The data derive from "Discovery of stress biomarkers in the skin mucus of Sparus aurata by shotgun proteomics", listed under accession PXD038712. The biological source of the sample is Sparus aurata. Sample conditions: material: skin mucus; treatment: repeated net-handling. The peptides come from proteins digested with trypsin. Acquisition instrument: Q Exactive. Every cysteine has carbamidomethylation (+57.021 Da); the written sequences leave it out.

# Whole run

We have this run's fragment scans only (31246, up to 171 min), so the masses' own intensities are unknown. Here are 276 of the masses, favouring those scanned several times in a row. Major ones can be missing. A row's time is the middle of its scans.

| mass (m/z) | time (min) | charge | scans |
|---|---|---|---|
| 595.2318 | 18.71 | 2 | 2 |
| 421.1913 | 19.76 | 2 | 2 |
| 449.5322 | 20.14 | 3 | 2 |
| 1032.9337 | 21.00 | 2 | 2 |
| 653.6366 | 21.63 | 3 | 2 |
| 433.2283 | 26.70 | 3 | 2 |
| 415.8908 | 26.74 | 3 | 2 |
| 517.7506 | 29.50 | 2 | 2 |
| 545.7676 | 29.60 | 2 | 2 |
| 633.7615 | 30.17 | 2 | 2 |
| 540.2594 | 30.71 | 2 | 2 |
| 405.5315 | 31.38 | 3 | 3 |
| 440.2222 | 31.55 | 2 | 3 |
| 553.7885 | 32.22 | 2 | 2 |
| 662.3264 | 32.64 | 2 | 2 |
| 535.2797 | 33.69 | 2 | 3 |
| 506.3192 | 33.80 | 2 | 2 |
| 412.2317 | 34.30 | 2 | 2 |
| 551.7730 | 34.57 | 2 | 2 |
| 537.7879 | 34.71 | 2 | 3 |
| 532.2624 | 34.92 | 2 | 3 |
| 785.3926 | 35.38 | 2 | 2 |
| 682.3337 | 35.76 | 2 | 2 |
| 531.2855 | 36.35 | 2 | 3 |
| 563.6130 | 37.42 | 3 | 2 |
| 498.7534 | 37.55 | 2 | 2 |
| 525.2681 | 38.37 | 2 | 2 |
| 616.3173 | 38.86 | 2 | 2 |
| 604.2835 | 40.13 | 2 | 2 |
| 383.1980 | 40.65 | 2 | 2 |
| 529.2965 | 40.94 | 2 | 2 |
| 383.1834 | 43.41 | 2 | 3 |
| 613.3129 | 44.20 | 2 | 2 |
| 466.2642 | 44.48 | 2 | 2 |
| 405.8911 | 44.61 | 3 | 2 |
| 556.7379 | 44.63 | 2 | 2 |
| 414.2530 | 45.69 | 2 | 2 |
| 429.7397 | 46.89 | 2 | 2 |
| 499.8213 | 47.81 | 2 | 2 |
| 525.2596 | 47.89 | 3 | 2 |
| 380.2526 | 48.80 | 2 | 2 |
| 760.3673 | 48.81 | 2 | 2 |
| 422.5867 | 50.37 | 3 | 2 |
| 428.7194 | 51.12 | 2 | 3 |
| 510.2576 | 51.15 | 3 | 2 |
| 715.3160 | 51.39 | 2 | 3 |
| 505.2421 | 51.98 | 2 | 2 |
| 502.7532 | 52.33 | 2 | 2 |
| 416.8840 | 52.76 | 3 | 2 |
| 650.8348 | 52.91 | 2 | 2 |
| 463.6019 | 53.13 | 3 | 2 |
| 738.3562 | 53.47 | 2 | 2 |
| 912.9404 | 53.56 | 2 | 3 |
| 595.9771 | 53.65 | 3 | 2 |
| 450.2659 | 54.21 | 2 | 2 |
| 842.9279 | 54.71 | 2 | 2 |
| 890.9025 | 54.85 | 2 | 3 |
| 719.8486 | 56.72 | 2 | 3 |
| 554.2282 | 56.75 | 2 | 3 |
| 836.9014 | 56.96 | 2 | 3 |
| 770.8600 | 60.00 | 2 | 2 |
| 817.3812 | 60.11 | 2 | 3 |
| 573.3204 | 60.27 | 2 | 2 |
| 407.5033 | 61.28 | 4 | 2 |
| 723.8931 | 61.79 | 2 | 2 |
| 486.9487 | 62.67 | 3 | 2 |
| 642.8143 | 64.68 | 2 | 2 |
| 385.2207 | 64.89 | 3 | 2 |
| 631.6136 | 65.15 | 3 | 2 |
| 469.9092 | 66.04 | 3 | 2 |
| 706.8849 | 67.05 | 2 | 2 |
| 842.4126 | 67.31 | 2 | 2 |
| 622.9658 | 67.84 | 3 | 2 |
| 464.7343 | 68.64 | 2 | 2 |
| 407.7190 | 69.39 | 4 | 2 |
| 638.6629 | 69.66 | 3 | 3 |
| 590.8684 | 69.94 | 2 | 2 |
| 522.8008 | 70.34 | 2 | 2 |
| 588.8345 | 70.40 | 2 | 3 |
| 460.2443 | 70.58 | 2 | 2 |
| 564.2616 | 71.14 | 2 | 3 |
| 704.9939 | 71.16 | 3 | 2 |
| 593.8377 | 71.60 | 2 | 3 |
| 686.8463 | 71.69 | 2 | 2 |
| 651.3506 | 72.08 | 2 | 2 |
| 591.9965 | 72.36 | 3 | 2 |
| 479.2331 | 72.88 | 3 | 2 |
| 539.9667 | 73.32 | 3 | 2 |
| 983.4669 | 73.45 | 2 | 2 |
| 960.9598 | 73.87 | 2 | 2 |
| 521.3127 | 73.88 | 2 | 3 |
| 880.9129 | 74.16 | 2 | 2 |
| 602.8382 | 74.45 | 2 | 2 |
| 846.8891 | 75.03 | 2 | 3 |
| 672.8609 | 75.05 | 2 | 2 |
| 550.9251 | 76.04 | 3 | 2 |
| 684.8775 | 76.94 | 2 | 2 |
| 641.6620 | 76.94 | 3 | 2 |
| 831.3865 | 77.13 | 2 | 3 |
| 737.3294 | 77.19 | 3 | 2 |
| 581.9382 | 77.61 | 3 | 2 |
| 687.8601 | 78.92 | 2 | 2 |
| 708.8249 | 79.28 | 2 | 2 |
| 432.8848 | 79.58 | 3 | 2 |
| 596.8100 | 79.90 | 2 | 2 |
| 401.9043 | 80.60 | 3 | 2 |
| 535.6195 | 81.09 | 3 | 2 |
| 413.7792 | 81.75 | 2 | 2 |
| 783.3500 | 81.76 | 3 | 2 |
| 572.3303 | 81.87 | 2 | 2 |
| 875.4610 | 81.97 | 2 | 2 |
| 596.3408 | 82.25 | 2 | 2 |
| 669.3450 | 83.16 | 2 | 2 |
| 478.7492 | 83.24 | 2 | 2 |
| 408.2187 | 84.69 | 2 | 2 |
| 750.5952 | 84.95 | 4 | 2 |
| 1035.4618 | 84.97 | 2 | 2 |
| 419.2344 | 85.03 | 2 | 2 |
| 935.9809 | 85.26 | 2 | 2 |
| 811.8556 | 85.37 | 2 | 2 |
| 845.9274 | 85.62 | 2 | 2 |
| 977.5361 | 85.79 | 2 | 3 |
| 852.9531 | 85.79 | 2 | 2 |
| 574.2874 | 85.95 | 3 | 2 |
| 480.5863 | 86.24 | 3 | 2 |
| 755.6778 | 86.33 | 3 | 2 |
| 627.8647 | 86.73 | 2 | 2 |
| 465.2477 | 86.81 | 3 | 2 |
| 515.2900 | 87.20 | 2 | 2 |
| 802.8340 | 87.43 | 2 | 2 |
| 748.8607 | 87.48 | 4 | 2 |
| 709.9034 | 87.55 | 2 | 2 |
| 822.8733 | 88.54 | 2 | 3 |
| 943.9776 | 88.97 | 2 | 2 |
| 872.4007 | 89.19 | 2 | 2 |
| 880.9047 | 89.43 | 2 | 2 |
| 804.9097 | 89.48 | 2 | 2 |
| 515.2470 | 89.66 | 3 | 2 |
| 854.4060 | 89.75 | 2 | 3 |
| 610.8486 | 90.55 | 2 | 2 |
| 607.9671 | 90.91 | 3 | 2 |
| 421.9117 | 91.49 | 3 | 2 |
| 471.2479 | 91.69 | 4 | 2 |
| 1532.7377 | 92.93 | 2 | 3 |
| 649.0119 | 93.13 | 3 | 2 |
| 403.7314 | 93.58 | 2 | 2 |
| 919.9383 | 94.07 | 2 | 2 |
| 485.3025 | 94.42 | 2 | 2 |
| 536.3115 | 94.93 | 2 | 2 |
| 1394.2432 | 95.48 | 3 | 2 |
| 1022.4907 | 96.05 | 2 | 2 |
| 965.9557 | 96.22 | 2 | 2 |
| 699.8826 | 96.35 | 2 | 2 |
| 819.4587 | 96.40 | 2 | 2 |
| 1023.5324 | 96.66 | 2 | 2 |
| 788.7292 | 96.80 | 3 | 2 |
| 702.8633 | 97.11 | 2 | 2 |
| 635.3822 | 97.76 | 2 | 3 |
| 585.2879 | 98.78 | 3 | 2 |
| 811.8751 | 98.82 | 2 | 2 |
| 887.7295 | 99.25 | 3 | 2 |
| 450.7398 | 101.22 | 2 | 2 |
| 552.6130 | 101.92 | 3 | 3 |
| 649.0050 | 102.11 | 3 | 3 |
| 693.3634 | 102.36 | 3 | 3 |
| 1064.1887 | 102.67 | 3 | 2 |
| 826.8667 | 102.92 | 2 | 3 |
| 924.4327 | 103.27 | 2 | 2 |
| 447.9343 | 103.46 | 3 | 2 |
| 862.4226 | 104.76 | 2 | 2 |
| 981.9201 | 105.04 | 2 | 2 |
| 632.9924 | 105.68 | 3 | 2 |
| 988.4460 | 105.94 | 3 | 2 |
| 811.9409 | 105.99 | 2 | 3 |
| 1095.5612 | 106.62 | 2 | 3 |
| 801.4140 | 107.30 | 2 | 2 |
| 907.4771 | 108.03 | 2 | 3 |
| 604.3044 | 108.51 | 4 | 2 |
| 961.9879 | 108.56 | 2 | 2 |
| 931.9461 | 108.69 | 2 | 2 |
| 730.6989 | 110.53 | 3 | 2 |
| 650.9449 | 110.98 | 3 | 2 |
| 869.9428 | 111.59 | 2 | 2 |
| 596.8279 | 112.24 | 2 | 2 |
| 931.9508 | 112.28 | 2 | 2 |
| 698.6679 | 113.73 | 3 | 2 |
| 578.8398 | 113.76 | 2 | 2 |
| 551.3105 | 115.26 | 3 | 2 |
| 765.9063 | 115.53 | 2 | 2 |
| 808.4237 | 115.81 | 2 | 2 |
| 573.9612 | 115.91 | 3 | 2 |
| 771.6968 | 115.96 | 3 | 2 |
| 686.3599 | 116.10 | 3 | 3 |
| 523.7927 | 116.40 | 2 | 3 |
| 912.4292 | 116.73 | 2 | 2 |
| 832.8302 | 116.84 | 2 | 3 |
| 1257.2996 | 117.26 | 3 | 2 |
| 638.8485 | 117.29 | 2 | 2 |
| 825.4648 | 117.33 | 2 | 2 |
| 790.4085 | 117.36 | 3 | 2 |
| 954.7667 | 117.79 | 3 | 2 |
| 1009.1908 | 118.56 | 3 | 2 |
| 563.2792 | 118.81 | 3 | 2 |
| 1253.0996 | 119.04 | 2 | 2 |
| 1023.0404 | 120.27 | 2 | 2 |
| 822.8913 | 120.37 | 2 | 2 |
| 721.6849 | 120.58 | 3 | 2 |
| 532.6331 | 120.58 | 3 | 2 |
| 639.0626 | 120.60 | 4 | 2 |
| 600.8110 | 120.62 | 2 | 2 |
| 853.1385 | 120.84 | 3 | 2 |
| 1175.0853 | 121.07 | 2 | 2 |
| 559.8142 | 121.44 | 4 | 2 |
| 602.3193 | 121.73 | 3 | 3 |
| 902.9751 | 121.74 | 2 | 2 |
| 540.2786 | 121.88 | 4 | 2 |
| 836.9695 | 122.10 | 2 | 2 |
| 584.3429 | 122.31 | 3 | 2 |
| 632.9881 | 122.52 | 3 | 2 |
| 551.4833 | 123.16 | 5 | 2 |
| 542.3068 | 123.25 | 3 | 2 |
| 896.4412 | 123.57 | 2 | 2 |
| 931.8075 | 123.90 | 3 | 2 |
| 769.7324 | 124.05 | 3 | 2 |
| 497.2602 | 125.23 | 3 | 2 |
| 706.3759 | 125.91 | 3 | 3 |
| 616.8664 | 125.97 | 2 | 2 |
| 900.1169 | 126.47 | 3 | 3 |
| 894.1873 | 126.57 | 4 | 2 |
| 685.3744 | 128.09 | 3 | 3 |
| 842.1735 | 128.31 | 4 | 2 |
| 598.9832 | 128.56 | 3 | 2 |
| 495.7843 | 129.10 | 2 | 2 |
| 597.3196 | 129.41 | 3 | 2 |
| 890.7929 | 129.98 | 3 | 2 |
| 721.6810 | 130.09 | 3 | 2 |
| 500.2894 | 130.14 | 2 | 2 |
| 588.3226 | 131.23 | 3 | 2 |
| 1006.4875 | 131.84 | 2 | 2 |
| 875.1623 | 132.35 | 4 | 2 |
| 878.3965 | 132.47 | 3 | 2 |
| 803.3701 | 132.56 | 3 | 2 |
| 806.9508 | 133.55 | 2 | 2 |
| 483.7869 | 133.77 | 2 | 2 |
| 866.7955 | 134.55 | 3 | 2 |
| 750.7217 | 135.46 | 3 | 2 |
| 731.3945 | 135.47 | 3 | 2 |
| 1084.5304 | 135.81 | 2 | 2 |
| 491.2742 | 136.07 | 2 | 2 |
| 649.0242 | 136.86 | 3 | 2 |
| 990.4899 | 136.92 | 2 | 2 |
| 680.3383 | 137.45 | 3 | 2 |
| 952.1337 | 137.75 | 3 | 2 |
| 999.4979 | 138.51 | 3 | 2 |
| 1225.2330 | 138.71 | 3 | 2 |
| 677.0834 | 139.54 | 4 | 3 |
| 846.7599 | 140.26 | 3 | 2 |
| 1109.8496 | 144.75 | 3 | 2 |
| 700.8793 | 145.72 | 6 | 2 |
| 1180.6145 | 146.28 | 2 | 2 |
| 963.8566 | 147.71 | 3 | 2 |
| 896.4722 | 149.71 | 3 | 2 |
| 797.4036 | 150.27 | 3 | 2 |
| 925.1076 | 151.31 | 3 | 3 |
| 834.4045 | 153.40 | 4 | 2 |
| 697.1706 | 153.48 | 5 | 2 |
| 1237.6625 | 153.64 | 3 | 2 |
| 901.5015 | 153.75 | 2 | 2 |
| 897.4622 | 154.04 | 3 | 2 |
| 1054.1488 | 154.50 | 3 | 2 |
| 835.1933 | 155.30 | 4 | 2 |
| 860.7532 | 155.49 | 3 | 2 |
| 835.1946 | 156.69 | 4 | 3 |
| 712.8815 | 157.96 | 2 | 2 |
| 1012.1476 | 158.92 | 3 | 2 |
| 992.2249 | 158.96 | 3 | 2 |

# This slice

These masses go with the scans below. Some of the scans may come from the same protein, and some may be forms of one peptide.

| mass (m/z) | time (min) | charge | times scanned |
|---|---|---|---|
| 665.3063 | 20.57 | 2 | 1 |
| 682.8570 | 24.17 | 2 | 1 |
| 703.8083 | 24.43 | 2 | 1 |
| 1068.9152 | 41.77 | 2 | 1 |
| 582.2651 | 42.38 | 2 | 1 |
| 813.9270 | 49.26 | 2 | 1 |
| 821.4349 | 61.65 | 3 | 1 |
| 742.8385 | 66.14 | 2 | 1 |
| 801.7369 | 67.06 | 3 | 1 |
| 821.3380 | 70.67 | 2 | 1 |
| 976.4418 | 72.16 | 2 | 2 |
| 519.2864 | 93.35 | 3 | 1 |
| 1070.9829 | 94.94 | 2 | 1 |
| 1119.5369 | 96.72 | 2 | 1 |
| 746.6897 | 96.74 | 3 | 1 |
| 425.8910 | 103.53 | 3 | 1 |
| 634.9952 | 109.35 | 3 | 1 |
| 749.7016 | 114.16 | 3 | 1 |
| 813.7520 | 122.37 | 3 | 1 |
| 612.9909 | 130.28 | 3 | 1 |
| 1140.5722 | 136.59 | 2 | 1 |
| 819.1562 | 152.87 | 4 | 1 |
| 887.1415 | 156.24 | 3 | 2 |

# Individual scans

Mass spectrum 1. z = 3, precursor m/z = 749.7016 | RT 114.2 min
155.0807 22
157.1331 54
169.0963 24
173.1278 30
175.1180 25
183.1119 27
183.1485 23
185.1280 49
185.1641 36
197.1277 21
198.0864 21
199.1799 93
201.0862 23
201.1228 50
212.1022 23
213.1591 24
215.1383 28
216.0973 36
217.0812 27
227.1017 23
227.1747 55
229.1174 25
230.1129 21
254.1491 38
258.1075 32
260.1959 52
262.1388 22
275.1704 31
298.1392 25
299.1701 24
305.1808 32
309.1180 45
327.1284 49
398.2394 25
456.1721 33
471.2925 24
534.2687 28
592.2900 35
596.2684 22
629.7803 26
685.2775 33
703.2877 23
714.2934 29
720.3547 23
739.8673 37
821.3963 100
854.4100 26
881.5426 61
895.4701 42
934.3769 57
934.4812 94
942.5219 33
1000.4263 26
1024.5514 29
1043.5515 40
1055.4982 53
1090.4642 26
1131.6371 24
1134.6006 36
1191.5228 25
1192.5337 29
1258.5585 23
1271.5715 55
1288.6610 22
Fragment assignments:
m/z 157.1331: a2
m/z 185.1280: b2
m/z 262.1388: y2
m/z 299.1701: b3
m/z 398.2394: b4
m/z 629.7803: y12²⁺
m/z 714.2934: y6
m/z 934.3769: y8
m/z 1090.4642: y10
m/z 1258.5585: y12
Peptide: IANVLYVESPAGVGYSYSDDK [90%]
From: Carboxypeptidase (si:ch211-122f10.4, A0A671UEE7)

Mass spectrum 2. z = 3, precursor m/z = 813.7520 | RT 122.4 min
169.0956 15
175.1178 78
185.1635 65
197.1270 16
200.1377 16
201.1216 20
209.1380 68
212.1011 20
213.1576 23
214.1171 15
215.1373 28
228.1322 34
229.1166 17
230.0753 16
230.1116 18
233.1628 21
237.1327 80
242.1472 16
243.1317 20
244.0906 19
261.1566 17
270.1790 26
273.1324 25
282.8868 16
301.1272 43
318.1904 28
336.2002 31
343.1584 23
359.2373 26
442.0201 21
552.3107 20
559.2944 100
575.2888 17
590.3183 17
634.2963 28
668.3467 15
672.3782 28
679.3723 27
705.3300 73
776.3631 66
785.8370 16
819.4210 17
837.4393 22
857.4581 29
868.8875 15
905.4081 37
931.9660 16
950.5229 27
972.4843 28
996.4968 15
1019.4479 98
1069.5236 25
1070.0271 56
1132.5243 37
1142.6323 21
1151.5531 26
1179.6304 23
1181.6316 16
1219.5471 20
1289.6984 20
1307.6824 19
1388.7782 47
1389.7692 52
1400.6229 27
Fragment assignments:
m/z 175.1178: y1
m/z 212.1011: int. TGA-H2O
m/z 215.1373: a2
m/z 230.1116: int. TGA
m/z 243.1317: b2
m/z 359.2373: y3
m/z 590.3183: b12²⁺
m/z 634.2963: y5
m/z 679.3723: b6
m/z 705.3300: y6
m/z 776.3631: y7
m/z 819.4210: b8-H2O
m/z 837.4393: b8
m/z 905.4081: y8
m/z 950.5229: b9
m/z 1019.4479: y9
m/z 1132.5243: y10
m/z 1179.6304: b12
m/z 1307.6824: b13
Peptide: LELSHVTGITGAQINEAACDLAR [99%]
From: Betaine--homocysteine S-methyltransferase 1-like (LOC115582329, A0A671UZA2)
Likely also present: HVVFGQVVEGLDVVK (2+, m/z 812.96): b2 237.1327, b3 336.2002, b6 668.3467, y11 1142.6323, y12 1289.6984

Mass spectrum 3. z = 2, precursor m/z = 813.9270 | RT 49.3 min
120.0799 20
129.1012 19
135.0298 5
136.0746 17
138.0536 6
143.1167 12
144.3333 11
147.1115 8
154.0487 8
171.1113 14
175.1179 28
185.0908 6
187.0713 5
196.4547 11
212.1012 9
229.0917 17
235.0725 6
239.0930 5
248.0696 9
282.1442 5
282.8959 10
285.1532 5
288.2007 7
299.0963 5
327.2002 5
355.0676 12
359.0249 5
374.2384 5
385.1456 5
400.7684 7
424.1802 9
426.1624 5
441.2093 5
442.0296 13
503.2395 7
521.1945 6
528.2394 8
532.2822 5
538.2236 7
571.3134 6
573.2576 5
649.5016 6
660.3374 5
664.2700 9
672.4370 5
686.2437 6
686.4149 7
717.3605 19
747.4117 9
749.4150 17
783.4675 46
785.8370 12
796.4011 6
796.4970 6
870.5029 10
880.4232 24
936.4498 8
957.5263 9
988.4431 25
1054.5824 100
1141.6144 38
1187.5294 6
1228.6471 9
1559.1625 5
Fragment assignments:
m/z 143.1167: a2
m/z 171.1113: b2
m/z 175.1179: y1
m/z 282.1442: int. SPP
m/z 285.1532: b3
m/z 288.2007: y2
m/z 571.3134: y11²⁺
m/z 573.2576: b6
m/z 686.4149: y6
m/z 783.4675: y7
m/z 870.5029: y8
m/z 957.5263: y9
m/z 1054.5824: y10
m/z 1141.6144: y11
m/z 1228.6471: y12
Peptide: GINNSSPSSPPTTVIR [99%]
From: Mitochondrial antiviral-signaling protein (mavs, A0A671WAG9)

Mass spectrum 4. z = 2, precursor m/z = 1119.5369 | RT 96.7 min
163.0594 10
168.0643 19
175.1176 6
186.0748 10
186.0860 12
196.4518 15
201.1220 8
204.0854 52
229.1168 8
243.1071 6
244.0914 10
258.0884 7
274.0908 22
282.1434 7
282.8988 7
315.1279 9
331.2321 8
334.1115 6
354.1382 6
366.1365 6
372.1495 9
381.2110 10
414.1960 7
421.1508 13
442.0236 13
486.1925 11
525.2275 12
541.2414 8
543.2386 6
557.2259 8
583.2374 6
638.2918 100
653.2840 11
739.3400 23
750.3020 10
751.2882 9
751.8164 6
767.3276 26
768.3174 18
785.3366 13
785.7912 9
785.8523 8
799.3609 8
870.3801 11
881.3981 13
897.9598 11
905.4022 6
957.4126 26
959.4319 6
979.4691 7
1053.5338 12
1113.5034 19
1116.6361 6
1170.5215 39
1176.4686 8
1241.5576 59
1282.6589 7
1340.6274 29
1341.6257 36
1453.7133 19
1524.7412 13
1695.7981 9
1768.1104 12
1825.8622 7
Fragment assignments:
m/z 186.0860: int. AN
m/z 201.1220: a2
m/z 229.1168: b2
m/z 243.1071: int. GNA
m/z 244.0914: int. NE
m/z 258.0884: int. PC
m/z 282.1434: b3-H2O
m/z 315.1279: int. ANE
m/z 372.1495: int. ANEG
m/z 381.2110: y3
m/z 414.1960: b4
m/z 421.1508: int. PCY
m/z 525.2275: b5-H2O
m/z 541.2414: y4
m/z 543.2386: b5
m/z 583.2374: b6-NH3
m/z 638.2918: y5
m/z 739.3400: y6
m/z 767.3276: b8-H2O
m/z 768.3174: b8-NH3
m/z 785.3366: b8
m/z 870.3801: y7
m/z 881.3981: b9-NH3
m/z 957.4126: y8
m/z 1113.5034: y10
m/z 1170.5215: y11
m/z 1241.5576: y12
m/z 1340.6274: y13
m/z 1341.6257: y13 13C
m/z 1453.7133: y14
m/z 1524.7412: y15
m/z 1695.7981: y17
Peptide: EVANEGNALVAGGVSMTPCYAK [90%]
From: Betaine--homocysteine S-methyltransferase 1-like (LOC115582329, A0A671UZA2)

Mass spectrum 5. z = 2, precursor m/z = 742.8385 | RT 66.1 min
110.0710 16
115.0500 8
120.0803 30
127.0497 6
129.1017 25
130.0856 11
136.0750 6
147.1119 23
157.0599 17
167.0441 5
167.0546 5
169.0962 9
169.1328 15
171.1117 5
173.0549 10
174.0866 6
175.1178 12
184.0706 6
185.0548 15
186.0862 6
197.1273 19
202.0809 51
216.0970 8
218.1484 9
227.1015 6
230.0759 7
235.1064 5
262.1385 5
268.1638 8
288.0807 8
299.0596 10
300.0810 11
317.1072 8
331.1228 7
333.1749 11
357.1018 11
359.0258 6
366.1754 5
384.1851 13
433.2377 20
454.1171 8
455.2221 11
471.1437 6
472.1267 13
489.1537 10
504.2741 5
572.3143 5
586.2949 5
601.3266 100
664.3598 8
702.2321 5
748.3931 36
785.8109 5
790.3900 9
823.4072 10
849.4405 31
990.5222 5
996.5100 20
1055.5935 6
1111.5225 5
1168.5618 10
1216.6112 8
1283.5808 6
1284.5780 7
Fragment assignments:
m/z 120.0803: imm(F)
m/z 129.1017: y1-H2O
m/z 130.0856: y1-NH3
m/z 147.1119: y1
m/z 169.0962: int. PA
m/z 173.0549: int. DG
m/z 174.0866: a2
m/z 184.0706: b2-H2O
m/z 185.0548: b2-NH3
m/z 202.0809: b2
m/z 216.0970: int. SQ
m/z 218.1484: y2
m/z 230.0759: int. ND
m/z 288.0807: int. DGD
m/z 300.0810: b3-NH3
m/z 317.1072: b3
m/z 357.1018: b4-NH3
m/z 384.1851: int. PASQ
m/z 433.2377: y4
m/z 455.2221: int. PASQA
m/z 471.1437: b5-H2O
m/z 472.1267: b5-NH3
m/z 489.1537: b5
m/z 504.2741: y5
m/z 601.3266: y6
m/z 748.3931: y7
m/z 849.4405: y8
m/z 996.5100: y9
m/z 1168.5618: y11
m/z 1283.5808: y12
m/z 1284.5780: y12 13C
Peptide: SNDGDFTFPASQAK [99%]
From: E3 SUMO-protein ligase RanBP2 (RANBP2, A0A671X3V7)

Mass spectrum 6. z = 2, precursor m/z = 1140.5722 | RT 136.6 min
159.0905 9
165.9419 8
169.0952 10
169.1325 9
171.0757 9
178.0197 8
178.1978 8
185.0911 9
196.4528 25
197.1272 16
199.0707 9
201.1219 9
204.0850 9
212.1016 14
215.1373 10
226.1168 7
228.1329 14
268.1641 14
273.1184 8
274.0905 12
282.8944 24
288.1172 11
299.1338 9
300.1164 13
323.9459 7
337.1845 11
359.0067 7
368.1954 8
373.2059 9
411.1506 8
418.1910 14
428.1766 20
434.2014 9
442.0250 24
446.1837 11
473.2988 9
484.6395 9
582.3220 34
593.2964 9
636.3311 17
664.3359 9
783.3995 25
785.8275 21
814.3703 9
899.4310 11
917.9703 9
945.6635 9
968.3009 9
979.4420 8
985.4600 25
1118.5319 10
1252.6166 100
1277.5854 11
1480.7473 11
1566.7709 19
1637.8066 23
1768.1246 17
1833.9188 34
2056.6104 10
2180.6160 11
Fragment assignments:
m/z 171.0757: b2-H2O
m/z 226.1168: int. GAP
m/z 268.1641: int. APV
m/z 273.1184: int. ASN
m/z 288.1172: int. TEG
m/z 300.1164: b3-H2O
m/z 418.1910: a5
m/z 428.1766: b5-H2O
m/z 446.1837: b5
m/z 582.3220: int. PVASNL
m/z 636.3311: y6
m/z 783.3995: y7
m/z 985.4600: y9
m/z 1252.6166: y12
m/z 1566.7709: y15
m/z 1637.8066: y16
m/z 1833.9188: y18
Peptide: STEGAPVASNLPAVSDFGADFVK as its M+1 isotope [90%]
From: E3 SUMO-protein ligase RanBP2 (RANBP2, A0A671X3V7)

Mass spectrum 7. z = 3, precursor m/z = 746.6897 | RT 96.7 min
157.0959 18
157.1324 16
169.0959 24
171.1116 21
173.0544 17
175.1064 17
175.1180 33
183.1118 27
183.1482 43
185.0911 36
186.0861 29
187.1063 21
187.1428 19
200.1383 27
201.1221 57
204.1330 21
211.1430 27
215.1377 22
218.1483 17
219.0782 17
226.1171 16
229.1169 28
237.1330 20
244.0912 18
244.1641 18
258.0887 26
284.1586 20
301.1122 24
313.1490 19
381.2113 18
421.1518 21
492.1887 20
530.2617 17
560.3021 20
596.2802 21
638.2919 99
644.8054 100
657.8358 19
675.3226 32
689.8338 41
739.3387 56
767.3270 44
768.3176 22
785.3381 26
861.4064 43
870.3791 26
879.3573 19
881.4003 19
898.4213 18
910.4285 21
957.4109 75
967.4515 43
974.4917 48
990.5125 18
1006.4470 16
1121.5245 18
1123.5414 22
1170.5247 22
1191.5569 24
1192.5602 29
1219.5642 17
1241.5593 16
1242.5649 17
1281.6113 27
The same neutral mass as scan 4, in a different charge state and at about the same time. Recurring here: that scan's b8, y3, y5, y6, y7, y8, y11 and y12.
Fragment assignments:
m/z 186.0861: int. AGG
m/z 200.1383: y2-H2O
m/z 201.1221: a2
m/z 218.1483: y2
m/z 229.1169: b2
m/z 301.1122: int. NEG
m/z 381.2113: y3
m/z 421.1518: int. PCY
m/z 492.1887: int. PCYA
m/z 638.2919: y5
m/z 739.3387: y6
m/z 767.3270: b8-H2O
m/z 768.3176: b8-NH3
m/z 785.3381: b8
m/z 870.3791: y7
m/z 881.4003: b9-NH3
m/z 898.4213: b9
m/z 957.4109: y8
m/z 1170.5247: y11
m/z 1241.5593: y12
m/z 1242.5649: y12 13C
Peptide: EVANEGNALVAGGVSMTPCYAK [99%]
From: Betaine--homocysteine S-methyltransferase 1-like (LOC115582329, A0A671UZA2)

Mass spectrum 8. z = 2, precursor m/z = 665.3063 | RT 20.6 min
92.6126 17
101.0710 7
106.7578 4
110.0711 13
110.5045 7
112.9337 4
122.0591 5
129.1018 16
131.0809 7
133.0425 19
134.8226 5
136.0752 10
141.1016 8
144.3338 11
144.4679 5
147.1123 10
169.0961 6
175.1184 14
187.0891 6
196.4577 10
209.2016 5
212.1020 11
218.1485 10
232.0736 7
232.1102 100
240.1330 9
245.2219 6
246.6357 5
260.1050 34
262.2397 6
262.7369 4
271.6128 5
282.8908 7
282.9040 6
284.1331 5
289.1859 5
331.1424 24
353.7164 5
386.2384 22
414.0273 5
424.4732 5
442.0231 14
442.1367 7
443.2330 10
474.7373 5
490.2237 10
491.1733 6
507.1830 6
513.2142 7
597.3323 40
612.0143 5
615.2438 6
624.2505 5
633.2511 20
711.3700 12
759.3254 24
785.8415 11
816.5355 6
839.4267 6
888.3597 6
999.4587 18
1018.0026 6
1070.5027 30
Fragment assignments:
m/z 101.0710: imm(Q)
m/z 129.1018: y1-H2O
m/z 133.0425: a1
m/z 141.1016: int. PA-CO
m/z 147.1123: y1
m/z 169.0961: int. PA
m/z 212.1020: int. NP
m/z 218.1485: y2
m/z 232.0736: int. AC
m/z 232.1102: a2
m/z 240.1330: int. PAA
m/z 260.1050: b2
m/z 289.1859: y3
m/z 331.1424: b3
m/z 386.2384: y4
m/z 491.1733: b4
m/z 597.3323: y6
m/z 711.3700: y7
m/z 839.4267: y8
m/z 999.4587: y9
m/z 1070.5027: y10
Peptide: CVACQNPNPAAK [99%]
From: E3 SUMO-protein ligase RanBP2 (RANBP2, A0A671X3V7)

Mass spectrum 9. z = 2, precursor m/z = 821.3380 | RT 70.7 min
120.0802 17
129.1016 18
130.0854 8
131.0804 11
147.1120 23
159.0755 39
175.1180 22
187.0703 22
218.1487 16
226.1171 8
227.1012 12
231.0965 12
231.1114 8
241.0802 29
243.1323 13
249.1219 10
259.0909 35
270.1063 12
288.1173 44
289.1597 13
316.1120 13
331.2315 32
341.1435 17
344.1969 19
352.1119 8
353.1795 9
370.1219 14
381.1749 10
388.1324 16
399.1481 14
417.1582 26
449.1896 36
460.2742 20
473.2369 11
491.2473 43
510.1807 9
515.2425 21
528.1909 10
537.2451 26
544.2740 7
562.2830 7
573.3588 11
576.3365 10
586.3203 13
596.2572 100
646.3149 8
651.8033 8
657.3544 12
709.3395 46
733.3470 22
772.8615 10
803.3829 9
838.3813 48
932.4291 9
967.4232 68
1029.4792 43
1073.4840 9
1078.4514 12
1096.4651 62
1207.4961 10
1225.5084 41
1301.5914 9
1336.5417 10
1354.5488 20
Fragment assignments:
m/z 120.0802: imm(F)
m/z 131.0804: a2
m/z 159.0755: b2
m/z 175.1180: y1
m/z 187.0703: int. GE
m/z 231.0965: int. EE-CO
m/z 241.0802: int. EE-H2O
m/z 243.1323: int. EI
m/z 259.0909: int. EE
m/z 270.1063: b3-H2O
m/z 288.1173: b3
m/z 289.1597: y2
m/z 316.1120: int. GEE
m/z 370.1219: int. EEE-H2O
m/z 388.1324: int. EEE
m/z 399.1481: b4-H2O
m/z 417.1582: b4
m/z 449.1896: y3
m/z 528.1909: b5-H2O
m/z 596.2572: y4
m/z 709.3395: y5
m/z 838.3813: y6
m/z 967.4232: y7
m/z 1078.4514: y8-H2O
m/z 1096.4651: y8
m/z 1207.4961: y9-H2O
m/z 1225.5084: y9
m/z 1336.5417: y10-H2O
m/z 1354.5488: y10
Peptide: TGEEEEEEIFCNR [99%]
From: E3 SUMO-protein ligase RanBP2 (RANBP2, A0A671X3V7)

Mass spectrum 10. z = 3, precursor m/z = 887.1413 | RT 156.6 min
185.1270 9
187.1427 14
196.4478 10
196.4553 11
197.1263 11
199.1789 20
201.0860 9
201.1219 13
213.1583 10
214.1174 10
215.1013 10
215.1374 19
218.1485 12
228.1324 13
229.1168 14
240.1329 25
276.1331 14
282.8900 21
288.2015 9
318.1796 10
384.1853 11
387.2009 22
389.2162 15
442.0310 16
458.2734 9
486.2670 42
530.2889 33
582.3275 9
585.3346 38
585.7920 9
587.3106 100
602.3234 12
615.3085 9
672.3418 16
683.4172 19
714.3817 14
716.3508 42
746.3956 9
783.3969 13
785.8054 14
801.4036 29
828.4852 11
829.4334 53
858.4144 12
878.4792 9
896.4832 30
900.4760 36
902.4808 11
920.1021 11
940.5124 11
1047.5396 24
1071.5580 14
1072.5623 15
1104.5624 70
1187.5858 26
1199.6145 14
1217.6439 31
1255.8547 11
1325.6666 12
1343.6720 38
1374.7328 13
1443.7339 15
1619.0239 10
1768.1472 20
Fragment assignments:
m/z 185.1270: int. AI
m/z 201.1219: y2-NH3
m/z 213.1583: int. VL
m/z 215.1013: int. DV
m/z 218.1485: y2
m/z 229.1168: int. VE
m/z 240.1329: b3
m/z 276.1331: int. GFA
m/z 318.1796: int. AFV
m/z 384.1853: int. PSQA
m/z 387.2009: b4
m/z 389.2162: int. AAFV
m/z 458.2734: a5
m/z 486.2670: b5
m/z 530.2889: y5
m/z 585.3346: b6
m/z 587.3106: y6
m/z 714.3817: b7
m/z 716.3508: y7
m/z 783.3969: b8-H2O
m/z 801.4036: b8
m/z 829.4334: y8
m/z 896.4832: b9-H2O
m/z 900.4760: y9
m/z 1047.5396: y10
m/z 1072.5623: b11
m/z 1104.5624: y11
m/z 1187.5858: b12
m/z 1217.6439: y12
m/z 1325.6666: b14-H2O
m/z 1343.6720: b14
Peptide: PAAFVVESIGTDVGVLGFAIEGPSQAK [90%]
From: Filamin B (FLNB, A0A671XU40)

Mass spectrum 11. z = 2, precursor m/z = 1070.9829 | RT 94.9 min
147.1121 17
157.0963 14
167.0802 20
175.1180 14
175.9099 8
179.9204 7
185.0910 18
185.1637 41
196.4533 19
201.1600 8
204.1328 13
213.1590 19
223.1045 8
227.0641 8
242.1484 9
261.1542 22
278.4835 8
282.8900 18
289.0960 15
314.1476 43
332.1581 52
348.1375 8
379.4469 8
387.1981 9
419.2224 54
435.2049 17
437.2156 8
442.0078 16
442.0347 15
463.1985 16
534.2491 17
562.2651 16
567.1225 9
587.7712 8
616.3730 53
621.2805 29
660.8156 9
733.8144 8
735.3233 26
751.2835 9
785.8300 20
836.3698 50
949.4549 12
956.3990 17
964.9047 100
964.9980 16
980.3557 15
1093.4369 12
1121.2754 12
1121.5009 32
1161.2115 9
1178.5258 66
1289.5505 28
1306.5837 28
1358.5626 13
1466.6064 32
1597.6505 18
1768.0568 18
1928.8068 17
Fragment assignments:
m/z 147.1121: y1
m/z 157.0963: int. PS-CO
m/z 167.0802: int. PS-H2O
m/z 185.0910: int. PS
m/z 185.1637: a2
m/z 204.1328: y2
m/z 213.1590: b2
m/z 261.1542: y3
m/z 289.0960: int. CQ
m/z 314.1476: int. PSF-H2O
m/z 332.1581: int. PSF
m/z 419.2224: y5
m/z 463.1985: int. PSFM
m/z 534.2491: y6
m/z 621.2805: y7
m/z 733.8144: y15²⁺
m/z 735.3233: y8
m/z 751.2835: int. PSFMCQ
m/z 836.3698: y9
m/z 949.4549: y10
m/z 956.3990: y19-NH3²⁺
m/z 964.9047: y19²⁺
m/z 1121.5009: y12
m/z 1178.5258: y13
m/z 1289.5505: y14-NH3
m/z 1306.5837: y14
m/z 1466.6064: y15
m/z 1597.6505: y16
m/z 1928.8068: y19
Peptide: VIPSFMCQGGDITNSDGTGGK [99%]
From: E3 SUMO-protein ligase RanBP2 (RANBP2, A0A671X3V7)

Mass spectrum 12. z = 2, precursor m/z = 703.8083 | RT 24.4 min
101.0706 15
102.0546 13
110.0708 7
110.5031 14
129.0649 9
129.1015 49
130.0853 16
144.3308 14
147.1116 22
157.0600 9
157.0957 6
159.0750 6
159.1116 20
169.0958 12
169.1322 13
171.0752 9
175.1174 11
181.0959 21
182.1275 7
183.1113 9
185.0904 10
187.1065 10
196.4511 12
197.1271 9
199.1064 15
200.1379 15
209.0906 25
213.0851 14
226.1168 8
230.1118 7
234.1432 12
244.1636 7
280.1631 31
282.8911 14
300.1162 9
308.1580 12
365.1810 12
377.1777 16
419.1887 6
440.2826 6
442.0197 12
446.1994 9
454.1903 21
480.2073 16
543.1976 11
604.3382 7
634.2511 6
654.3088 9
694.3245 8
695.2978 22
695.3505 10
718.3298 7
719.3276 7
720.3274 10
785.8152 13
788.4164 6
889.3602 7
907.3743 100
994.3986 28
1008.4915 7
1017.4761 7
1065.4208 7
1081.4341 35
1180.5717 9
Fragment assignments:
m/z 101.0706: imm(Q)
m/z 102.0546: a1
m/z 129.1015: y1-H2O
m/z 130.0853: y1-NH3
m/z 147.1116: y1
m/z 199.1064: a2
m/z 209.0906: b2-H2O
m/z 234.1432: y2
m/z 300.1162: int. SPD
m/z 308.1580: b3-H2O
m/z 365.1810: y3
m/z 454.1903: y8²⁺
m/z 480.2073: y4
m/z 543.1976: int. PDSQD
m/z 695.2978: y6
m/z 889.3602: y8-H2O
m/z 907.3743: y8
m/z 994.3986: y9
m/z 1081.4341: y10
Peptide: EPVSSPDSQDMSK [99%]
From: Activating signal cointegrator 1 (TRIP4, A0A671V6J8)

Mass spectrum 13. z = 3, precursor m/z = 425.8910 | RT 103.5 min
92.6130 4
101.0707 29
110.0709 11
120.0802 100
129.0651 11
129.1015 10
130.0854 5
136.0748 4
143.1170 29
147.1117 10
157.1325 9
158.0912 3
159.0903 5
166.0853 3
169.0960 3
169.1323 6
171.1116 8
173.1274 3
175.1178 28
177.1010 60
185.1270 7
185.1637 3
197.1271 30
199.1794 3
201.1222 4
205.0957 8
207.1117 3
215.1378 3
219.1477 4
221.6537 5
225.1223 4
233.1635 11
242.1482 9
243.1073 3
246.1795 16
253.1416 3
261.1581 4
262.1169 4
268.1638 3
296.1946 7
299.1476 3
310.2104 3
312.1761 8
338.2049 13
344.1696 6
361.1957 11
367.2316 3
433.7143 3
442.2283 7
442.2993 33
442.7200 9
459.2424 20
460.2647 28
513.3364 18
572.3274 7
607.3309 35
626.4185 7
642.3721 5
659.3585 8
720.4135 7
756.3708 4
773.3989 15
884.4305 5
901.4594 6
Fragment assignments:
m/z 101.0707: imm(Q)
m/z 110.0709: imm(H)
m/z 120.0802: imm(F)
m/z 143.1170: int. GL-CO
m/z 158.0912: y1-NH3
m/z 171.1116: int. GL
m/z 173.1274: int. SI-CO
m/z 175.1178: y1
m/z 177.1010: a2
m/z 201.1222: int. SI
m/z 205.0957: b2
m/z 233.1635: int. IF-CO
m/z 242.1482: int. LQ
m/z 243.1073: int. QN
m/z 261.1581: int. IF
m/z 262.1169: b3
m/z 312.1761: y2
m/z 442.2283: y7-H2O²⁺
m/z 442.7200: y7-NH3²⁺
m/z 459.2424: y3
m/z 572.3274: y4
m/z 659.3585: y5
m/z 756.3708: y6-NH3
m/z 773.3989: y6
m/z 884.4305: y7-NH3
m/z 901.4594: y7
Peptide: GFGLQNSIFHR [99%]
From: E3 SUMO-protein ligase RanBP2 (RANBP2, A0A671X3V7)

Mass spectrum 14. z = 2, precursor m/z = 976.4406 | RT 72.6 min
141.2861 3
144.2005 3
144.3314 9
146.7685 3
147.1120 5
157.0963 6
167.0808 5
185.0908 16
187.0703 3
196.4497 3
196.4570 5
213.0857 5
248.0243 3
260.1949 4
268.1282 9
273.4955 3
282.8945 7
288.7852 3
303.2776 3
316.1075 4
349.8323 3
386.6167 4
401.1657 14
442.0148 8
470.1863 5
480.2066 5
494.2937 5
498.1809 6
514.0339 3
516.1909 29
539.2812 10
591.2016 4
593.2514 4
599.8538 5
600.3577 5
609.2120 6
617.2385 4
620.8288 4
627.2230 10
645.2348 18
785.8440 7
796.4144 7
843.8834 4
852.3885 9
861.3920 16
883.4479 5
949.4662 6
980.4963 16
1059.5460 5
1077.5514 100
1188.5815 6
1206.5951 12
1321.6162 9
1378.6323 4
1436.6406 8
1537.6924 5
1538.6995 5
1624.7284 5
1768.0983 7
Fragment assignments:
m/z 147.1120: y1
m/z 157.0963: int. PS-CO
m/z 167.0808: int. PS-H2O
m/z 185.0908: int. PS
m/z 213.0857: b2-H2O
m/z 260.1949: y2
m/z 401.1657: int. PSTD
m/z 494.2937: y4
m/z 516.1909: int. PSTDD
m/z 539.2812: y11²⁺
m/z 645.2348: int. PSTDDE
m/z 796.4144: y8
m/z 852.3885: y17-H2O²⁺
m/z 861.3920: y17²⁺
m/z 883.4479: y9
m/z 980.4963: y10
m/z 1059.5460: y11-H2O
m/z 1077.5514: y11
m/z 1188.5815: y12-H2O
m/z 1206.5951: y12
m/z 1321.6162: y13
m/z 1436.6406: y14
m/z 1537.6924: y15
m/z 1538.6995: y15 13C
m/z 1624.7284: y16
Peptide: ETPSTDDEPPSGSASSFLK [99%]
From: E3 SUMO-protein ligase RanBP2 (RANBP2, A0A671X3V7)

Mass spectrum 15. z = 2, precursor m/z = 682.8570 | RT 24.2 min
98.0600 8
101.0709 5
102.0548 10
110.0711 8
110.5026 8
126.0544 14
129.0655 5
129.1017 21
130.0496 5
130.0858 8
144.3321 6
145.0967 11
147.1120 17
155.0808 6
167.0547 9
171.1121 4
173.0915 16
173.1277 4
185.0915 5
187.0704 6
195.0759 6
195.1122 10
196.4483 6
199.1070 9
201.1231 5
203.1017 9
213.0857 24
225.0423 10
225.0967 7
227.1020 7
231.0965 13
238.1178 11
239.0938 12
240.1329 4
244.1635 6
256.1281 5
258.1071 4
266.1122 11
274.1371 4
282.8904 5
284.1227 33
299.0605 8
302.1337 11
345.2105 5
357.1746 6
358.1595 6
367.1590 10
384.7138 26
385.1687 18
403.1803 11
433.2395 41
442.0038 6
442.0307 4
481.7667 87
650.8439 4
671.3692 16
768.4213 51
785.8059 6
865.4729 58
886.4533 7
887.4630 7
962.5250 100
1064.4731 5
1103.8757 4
Fragment assignments:
m/z 101.0709: imm(Q)
m/z 102.0548: a1
m/z 129.1017: y1-H2O
m/z 130.0858: y1-NH3
m/z 145.0967: int. TA-CO
m/z 147.1120: y1
m/z 155.0808: int. TA-H2O
m/z 171.1121: int. TP-CO
m/z 173.0915: int. TA
m/z 195.1122: int. PP
m/z 199.1070: int. TP
m/z 203.1017: a2
m/z 213.0857: b2-H2O
m/z 231.0965: b2
m/z 274.1371: a3
m/z 284.1227: b3-H2O
m/z 302.1337: b3
m/z 345.2105: y3
m/z 384.7138: y7²⁺
m/z 385.1687: b4-H2O
m/z 403.1803: b4
m/z 433.2395: y8²⁺
m/z 481.7667: y9²⁺
m/z 671.3692: y6
m/z 768.4213: y7
m/z 865.4729: y8
m/z 962.5250: y9
Peptide: ETATPPPPQTPTK [99%]
From: Eukaryotic translation initiation factor 4 gamma 1 (EIF4G1, A0A671XZG8)

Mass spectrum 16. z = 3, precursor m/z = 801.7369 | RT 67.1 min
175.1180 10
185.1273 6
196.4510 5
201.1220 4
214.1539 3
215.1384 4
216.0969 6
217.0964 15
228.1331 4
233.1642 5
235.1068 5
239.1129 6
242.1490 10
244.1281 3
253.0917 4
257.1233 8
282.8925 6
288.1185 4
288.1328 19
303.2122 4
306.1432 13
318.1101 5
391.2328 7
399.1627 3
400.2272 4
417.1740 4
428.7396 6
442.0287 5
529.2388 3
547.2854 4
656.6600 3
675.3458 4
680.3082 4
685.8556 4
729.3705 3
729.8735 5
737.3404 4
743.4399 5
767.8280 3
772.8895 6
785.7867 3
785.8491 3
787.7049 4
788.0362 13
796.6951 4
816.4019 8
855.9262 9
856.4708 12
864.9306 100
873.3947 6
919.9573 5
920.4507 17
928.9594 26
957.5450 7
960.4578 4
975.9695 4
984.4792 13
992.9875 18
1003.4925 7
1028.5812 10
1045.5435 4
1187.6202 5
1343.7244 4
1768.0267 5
Fragment assignments:
m/z 175.1180: y1
m/z 185.1273: int. AL
m/z 214.1539: int. LQ-CO
m/z 216.0969: int. SAG
m/z 217.0964: b2-H2O
m/z 235.1068: b2
m/z 242.1490: int. LQ
m/z 257.1233: int. QQ
m/z 288.1328: b3-H2O
m/z 306.1432: b3
m/z 400.2272: y3
m/z 428.7396: y8²⁺
m/z 547.2854: b5
m/z 675.3458: b6
m/z 685.8556: y14²⁺
m/z 729.3705: y15²⁺
m/z 729.8735: y15²⁺ 13C
m/z 772.8895: y16²⁺
m/z 816.4019: y17²⁺
m/z 855.9262: y18-H2O²⁺
m/z 856.4708: y8
m/z 864.9306: y18²⁺
m/z 919.9573: y19-H2O²⁺
m/z 920.4507: y19-NH3²⁺
m/z 928.9594: y19²⁺
m/z 984.4792: y20-NH3²⁺
m/z 992.9875: y20²⁺
Peptide: FSALQQPSSSAGSALDSGGRVPQR [99%]
From: Eukaryotic translation initiation factor 4 gamma 1 (EIF4G1, A0A671XZG8)

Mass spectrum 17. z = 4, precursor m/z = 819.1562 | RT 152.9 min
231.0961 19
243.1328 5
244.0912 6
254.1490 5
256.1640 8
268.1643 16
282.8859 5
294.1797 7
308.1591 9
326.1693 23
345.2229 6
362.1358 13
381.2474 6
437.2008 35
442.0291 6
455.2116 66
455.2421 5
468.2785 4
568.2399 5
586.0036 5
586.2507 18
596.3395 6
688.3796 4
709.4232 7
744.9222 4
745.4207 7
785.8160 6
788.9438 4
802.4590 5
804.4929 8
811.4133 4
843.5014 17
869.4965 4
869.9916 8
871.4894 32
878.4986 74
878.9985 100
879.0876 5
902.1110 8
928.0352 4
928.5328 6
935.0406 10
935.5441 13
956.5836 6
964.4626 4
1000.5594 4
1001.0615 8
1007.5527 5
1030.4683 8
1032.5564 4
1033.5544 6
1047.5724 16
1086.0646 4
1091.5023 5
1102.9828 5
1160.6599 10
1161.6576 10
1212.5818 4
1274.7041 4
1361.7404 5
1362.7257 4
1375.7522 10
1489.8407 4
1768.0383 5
Fragment assignments: no assignments
Peptide: unidentified

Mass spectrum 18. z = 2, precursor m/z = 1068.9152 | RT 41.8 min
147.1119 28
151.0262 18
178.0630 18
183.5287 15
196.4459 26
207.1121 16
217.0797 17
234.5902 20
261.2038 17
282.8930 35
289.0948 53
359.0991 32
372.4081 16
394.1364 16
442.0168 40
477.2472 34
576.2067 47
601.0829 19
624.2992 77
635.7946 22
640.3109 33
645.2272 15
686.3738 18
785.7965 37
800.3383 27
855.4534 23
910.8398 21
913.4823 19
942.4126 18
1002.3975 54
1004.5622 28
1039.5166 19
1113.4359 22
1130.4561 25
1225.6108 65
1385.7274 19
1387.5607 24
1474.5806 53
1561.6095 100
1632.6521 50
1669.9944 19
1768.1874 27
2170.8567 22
Fragment assignments:
m/z 147.1119: y1
m/z 217.0797: b2
m/z 289.0948: int. CQ
m/z 359.0991: b3-H2O
m/z 477.2472: y4
m/z 576.2067: b5
m/z 640.3109: y5
m/z 645.2272: b6-H2O
m/z 800.3383: y6
m/z 1002.3975: y8
m/z 1113.4359: y9-NH3
m/z 1130.4561: y9
m/z 1387.5607: y11
m/z 1474.5806: y12
m/z 1561.6095: y13
m/z 1632.6521: y14
Peptide: DTCQASSEQQSDCYGCLK [99%]
From: Barrier-to-autointegration factor (LOC115593977, A0A671TMH3)

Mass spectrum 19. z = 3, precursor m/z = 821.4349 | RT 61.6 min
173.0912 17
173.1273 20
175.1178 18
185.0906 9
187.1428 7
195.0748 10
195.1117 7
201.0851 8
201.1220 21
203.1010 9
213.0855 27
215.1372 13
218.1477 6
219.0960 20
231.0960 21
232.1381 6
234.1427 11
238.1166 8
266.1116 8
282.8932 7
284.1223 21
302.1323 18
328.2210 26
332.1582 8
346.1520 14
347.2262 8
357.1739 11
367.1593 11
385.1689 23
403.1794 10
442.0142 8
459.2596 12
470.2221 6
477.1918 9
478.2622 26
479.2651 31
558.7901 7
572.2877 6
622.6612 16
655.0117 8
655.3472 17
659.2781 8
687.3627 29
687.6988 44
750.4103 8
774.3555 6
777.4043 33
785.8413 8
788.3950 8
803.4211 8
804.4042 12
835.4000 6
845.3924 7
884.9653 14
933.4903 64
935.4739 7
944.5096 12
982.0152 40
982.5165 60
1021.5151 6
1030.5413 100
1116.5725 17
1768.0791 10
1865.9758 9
Against scan 15, this peptide measures about 1097.58 Da heavier. Shared peaks include scan 15's b2, b3 and b4. Shifted by that mass, divided by the ion's charge: that scan's y7 to 1865.9758 (y17 here), y7²⁺ to 933.4903 (y17²⁺ here), y8²⁺ to 982.0152 (y18²⁺ here), y9²⁺ to 1030.5413 (y19²⁺ here).
Fragment assignments:
m/z 203.1010: a2
m/z 213.0855: b2-H2O
m/z 231.0960: b2
m/z 234.1427: y2
m/z 284.1223: b3-H2O
m/z 302.1323: b3
m/z 347.2262: y3
m/z 385.1689: b4-H2O
m/z 403.1794: b4
m/z 558.7901: y10²⁺
m/z 835.4000: y7
m/z 884.9653: y16²⁺
m/z 933.4903: y17²⁺
m/z 982.0152: y18²⁺
m/z 982.5165: y18²⁺ 13C
m/z 1030.5413: y19²⁺
m/z 1116.5725: y10
m/z 1865.9758: y17
Peptide: ETATPPPPQTPTKPALTEEELSK [90%]
From: Eukaryotic translation initiation factor 4 gamma 1 (EIF4G1, A0A671XZG8)

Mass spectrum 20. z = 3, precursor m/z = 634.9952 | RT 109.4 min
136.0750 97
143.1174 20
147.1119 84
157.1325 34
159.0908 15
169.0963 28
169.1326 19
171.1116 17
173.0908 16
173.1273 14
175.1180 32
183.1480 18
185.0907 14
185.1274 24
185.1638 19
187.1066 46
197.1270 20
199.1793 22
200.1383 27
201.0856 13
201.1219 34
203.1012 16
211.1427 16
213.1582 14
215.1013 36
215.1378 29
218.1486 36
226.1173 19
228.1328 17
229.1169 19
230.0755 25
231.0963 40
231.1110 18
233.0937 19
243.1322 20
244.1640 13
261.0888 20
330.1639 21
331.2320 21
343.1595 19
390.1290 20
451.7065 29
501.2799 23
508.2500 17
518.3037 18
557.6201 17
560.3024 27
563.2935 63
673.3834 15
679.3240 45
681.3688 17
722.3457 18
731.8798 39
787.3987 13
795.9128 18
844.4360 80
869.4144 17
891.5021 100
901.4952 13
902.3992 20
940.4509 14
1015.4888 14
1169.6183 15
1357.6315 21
Fragment assignments: no assignments
Peptide: none found

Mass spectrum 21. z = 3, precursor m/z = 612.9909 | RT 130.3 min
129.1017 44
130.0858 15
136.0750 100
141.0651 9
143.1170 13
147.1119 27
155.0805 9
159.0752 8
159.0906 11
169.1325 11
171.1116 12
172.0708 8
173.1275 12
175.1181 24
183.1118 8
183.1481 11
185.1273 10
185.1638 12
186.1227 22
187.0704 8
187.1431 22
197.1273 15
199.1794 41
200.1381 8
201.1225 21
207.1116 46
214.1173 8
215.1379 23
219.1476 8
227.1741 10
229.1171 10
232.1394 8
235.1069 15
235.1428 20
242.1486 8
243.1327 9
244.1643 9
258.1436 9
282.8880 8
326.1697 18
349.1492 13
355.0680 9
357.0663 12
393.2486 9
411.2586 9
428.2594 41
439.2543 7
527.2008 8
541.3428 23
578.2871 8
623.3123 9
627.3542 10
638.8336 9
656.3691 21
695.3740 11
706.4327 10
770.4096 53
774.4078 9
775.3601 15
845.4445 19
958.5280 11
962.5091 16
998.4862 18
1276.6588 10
Fragment assignments:
m/z 129.1017: y1-H2O
m/z 130.0858: y1-NH3
m/z 136.0750: imm(Y)
m/z 147.1119: y1
m/z 207.1116: a2
m/z 235.1069: b2
m/z 258.1436: y2-H2O
m/z 349.1492: b3
m/z 638.8336: y11²⁺
m/z 695.3740: y12²⁺
m/z 774.4078: y6
m/z 845.4445: y7
m/z 958.5280: y8
m/z 1276.6588: y11
Peptide: AYNVLGNFLALNRDEK [99%]
From: Barrier-to-autointegration factor (LOC115593977, A0A671TMH3)

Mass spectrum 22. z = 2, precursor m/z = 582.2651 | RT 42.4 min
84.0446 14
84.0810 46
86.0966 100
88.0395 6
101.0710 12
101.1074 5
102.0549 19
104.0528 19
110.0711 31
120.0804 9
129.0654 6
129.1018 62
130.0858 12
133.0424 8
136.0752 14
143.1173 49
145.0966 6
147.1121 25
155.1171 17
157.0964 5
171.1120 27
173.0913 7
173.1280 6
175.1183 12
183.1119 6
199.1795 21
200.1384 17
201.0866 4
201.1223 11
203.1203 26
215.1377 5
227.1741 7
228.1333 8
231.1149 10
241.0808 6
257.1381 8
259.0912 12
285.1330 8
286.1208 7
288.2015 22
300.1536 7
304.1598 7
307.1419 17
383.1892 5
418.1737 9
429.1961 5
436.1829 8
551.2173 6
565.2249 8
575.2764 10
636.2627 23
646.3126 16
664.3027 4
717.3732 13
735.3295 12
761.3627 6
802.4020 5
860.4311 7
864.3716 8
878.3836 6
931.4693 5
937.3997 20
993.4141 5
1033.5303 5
Fragment assignments:
m/z 84.0446: imm(E-H2O)
m/z 84.0810: imm(K-NH3)
m/z 86.0966: imm(L/I)
m/z 101.1074: imm(K)
m/z 102.0549: imm(E)
m/z 129.1018: y1-H2O
m/z 130.0858: y1-NH3
m/z 133.0424: imm(C(cam))
m/z 143.1173: a2
m/z 147.1121: y1
m/z 171.1120: b2
m/z 300.1536: b3
m/z 307.1419: y2
m/z 418.1737: y3-H2O
m/z 429.1961: b4
m/z 436.1829: y3
m/z 565.2249: y4
m/z 636.2627: y5
m/z 735.3295: y6
m/z 864.3716: y7
m/z 993.4141: y8
Peptide: GLEEVAEECK [99%]
From: Deoxyribodipyrimidine photo-lyase (cpdp, A0A671ULS9)

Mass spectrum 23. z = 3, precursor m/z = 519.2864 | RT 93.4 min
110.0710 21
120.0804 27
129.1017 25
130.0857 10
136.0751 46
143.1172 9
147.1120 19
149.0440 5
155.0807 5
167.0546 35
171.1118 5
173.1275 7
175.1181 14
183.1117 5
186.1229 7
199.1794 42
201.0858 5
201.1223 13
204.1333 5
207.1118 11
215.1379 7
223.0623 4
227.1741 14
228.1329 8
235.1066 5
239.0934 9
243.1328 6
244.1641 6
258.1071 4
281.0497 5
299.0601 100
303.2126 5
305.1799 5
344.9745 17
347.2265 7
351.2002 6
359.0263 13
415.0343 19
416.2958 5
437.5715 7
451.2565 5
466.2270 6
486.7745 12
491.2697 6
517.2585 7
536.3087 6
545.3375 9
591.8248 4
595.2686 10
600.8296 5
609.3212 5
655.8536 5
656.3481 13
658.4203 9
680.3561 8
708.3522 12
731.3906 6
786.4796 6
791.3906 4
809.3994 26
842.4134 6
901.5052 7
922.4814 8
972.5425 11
Fragment assignments:
m/z 175.1181: y1
m/z 228.1329: b3
m/z 303.2126: y2
m/z 416.2958: y3
m/z 451.2565: y7²⁺
m/z 486.7745: y8²⁺
m/z 536.3087: y9²⁺
m/z 545.3375: y4
m/z 591.8248: y10-H2O²⁺
m/z 600.8296: y10²⁺
m/z 655.8536: y11-H2O²⁺
m/z 656.3481: y11-NH3²⁺
m/z 658.4203: y5
m/z 786.4796: y6
m/z 901.5052: y7
m/z 972.5425: y8
Peptide: GGLQEVADQLELKR [99%]
From: poly(A)-specific ribonuclease (CNOT8, A0A671TTC9)
Likely also present: ESILEDFGK (2+, m/z 519.26): y1 147.1120, y2 204.1333, y3 351.2002, y4 466.2270, y5 595.2686, y6 708.3522

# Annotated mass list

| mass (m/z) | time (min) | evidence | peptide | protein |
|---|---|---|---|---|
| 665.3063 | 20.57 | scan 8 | CVACQNPNPAAK | RANBP2 |
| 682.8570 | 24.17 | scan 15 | ETATPPPPQTPTK | EIF4G1 |
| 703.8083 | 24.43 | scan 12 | EPVSSPDSQDMSK | TRIP4 |
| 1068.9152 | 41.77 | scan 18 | DTCQASSEQQSDCYGCLK | Barrier-to-autointegration factor (A0A671TMH3) |
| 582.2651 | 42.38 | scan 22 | GLEEVAEECK | cpdp |
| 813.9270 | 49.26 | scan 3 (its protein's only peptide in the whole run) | GINNSSPSSPPTTVIR | mavs (rests on one peptide) |
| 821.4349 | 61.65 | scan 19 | ETATPPPPQTPTKPALTEEELSK | EIF4G1 |
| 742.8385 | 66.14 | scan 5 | SNDGDFTFPASQAK | RANBP2 |
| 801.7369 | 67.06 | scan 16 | FSALQQPSSSAGSALDSGGRVPQR | EIF4G1 |
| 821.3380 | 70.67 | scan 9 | TGEEEEEEIFCNR | RANBP2 |
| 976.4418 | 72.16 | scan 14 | ETPSTDDEPPSGSASSFLK | RANBP2 |
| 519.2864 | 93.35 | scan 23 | GGLQEVADQLELKR | CNOT8 |
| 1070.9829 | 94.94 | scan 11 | VIPSFMCQGGDITNSDGTGGK | RANBP2 |
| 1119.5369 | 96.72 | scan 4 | EVANEGNALVAGGVSMTPCYAK | Betaine--homocysteine S-methyltransferase 1-like (A0A671UZA2) |
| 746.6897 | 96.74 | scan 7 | EVANEGNALVAGGVSMTPCYAK | Betaine--homocysteine S-methyltransferase 1-like (A0A671UZA2) |
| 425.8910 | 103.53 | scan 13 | GFGLQNSIFHR | RANBP2 |
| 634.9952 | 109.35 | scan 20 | unassigned | - |
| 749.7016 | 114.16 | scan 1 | IANVLYVESPAGVGYSYSDDK | si:ch211-122f10.4 |
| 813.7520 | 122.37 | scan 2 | LELSHVTGITGAQINEAACDLAR | Betaine--homocysteine S-methyltransferase 1-like (A0A671UZA2) |
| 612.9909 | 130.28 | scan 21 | AYNVLGNFLALNRDEK | Barrier-to-autointegration factor (A0A671TMH3) |
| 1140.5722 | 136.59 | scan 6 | STEGAPVASNLPAVSDFGADFVK as its M+1 isotope | RANBP2 |
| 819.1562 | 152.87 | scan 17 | unassigned | - |
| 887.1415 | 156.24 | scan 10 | PAAFVVESIGTDVGVLGFAIEGPSQAK | FLNB |

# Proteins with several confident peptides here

- Scans 2, 4 and 7: 2 peptides of Betaine--homocysteine S-methyltransferase 1-like (LOC115582329, A0A671UZA2). These scans cover residues 81-125 of its 368 residues.
- Scans 5, 6, 8, 9, 11, 13 and 14: 7 peptides of E3 SUMO-protein ligase RanBP2 (RANBP2, A0A671X3V7). These scans cover residues 1096-1109, 1233-1245, 1568-1602, 1765-1783 and 2973-3004 of its 3092 residues.
- Scans 15, 16 and 19: 3 peptides of Eukaryotic translation initiation factor 4 gamma 1 (EIF4G1, A0A671XZG8). These scans cover residues 1255-1278 and 1368-1390 of its 1745 residues.
- Scans 18 and 21: 2 peptides of Barrier-to-autointegration factor (LOC115593977, A0A671TMH3). These scans cover residues 51-66 and 74-91 of its 98 residues.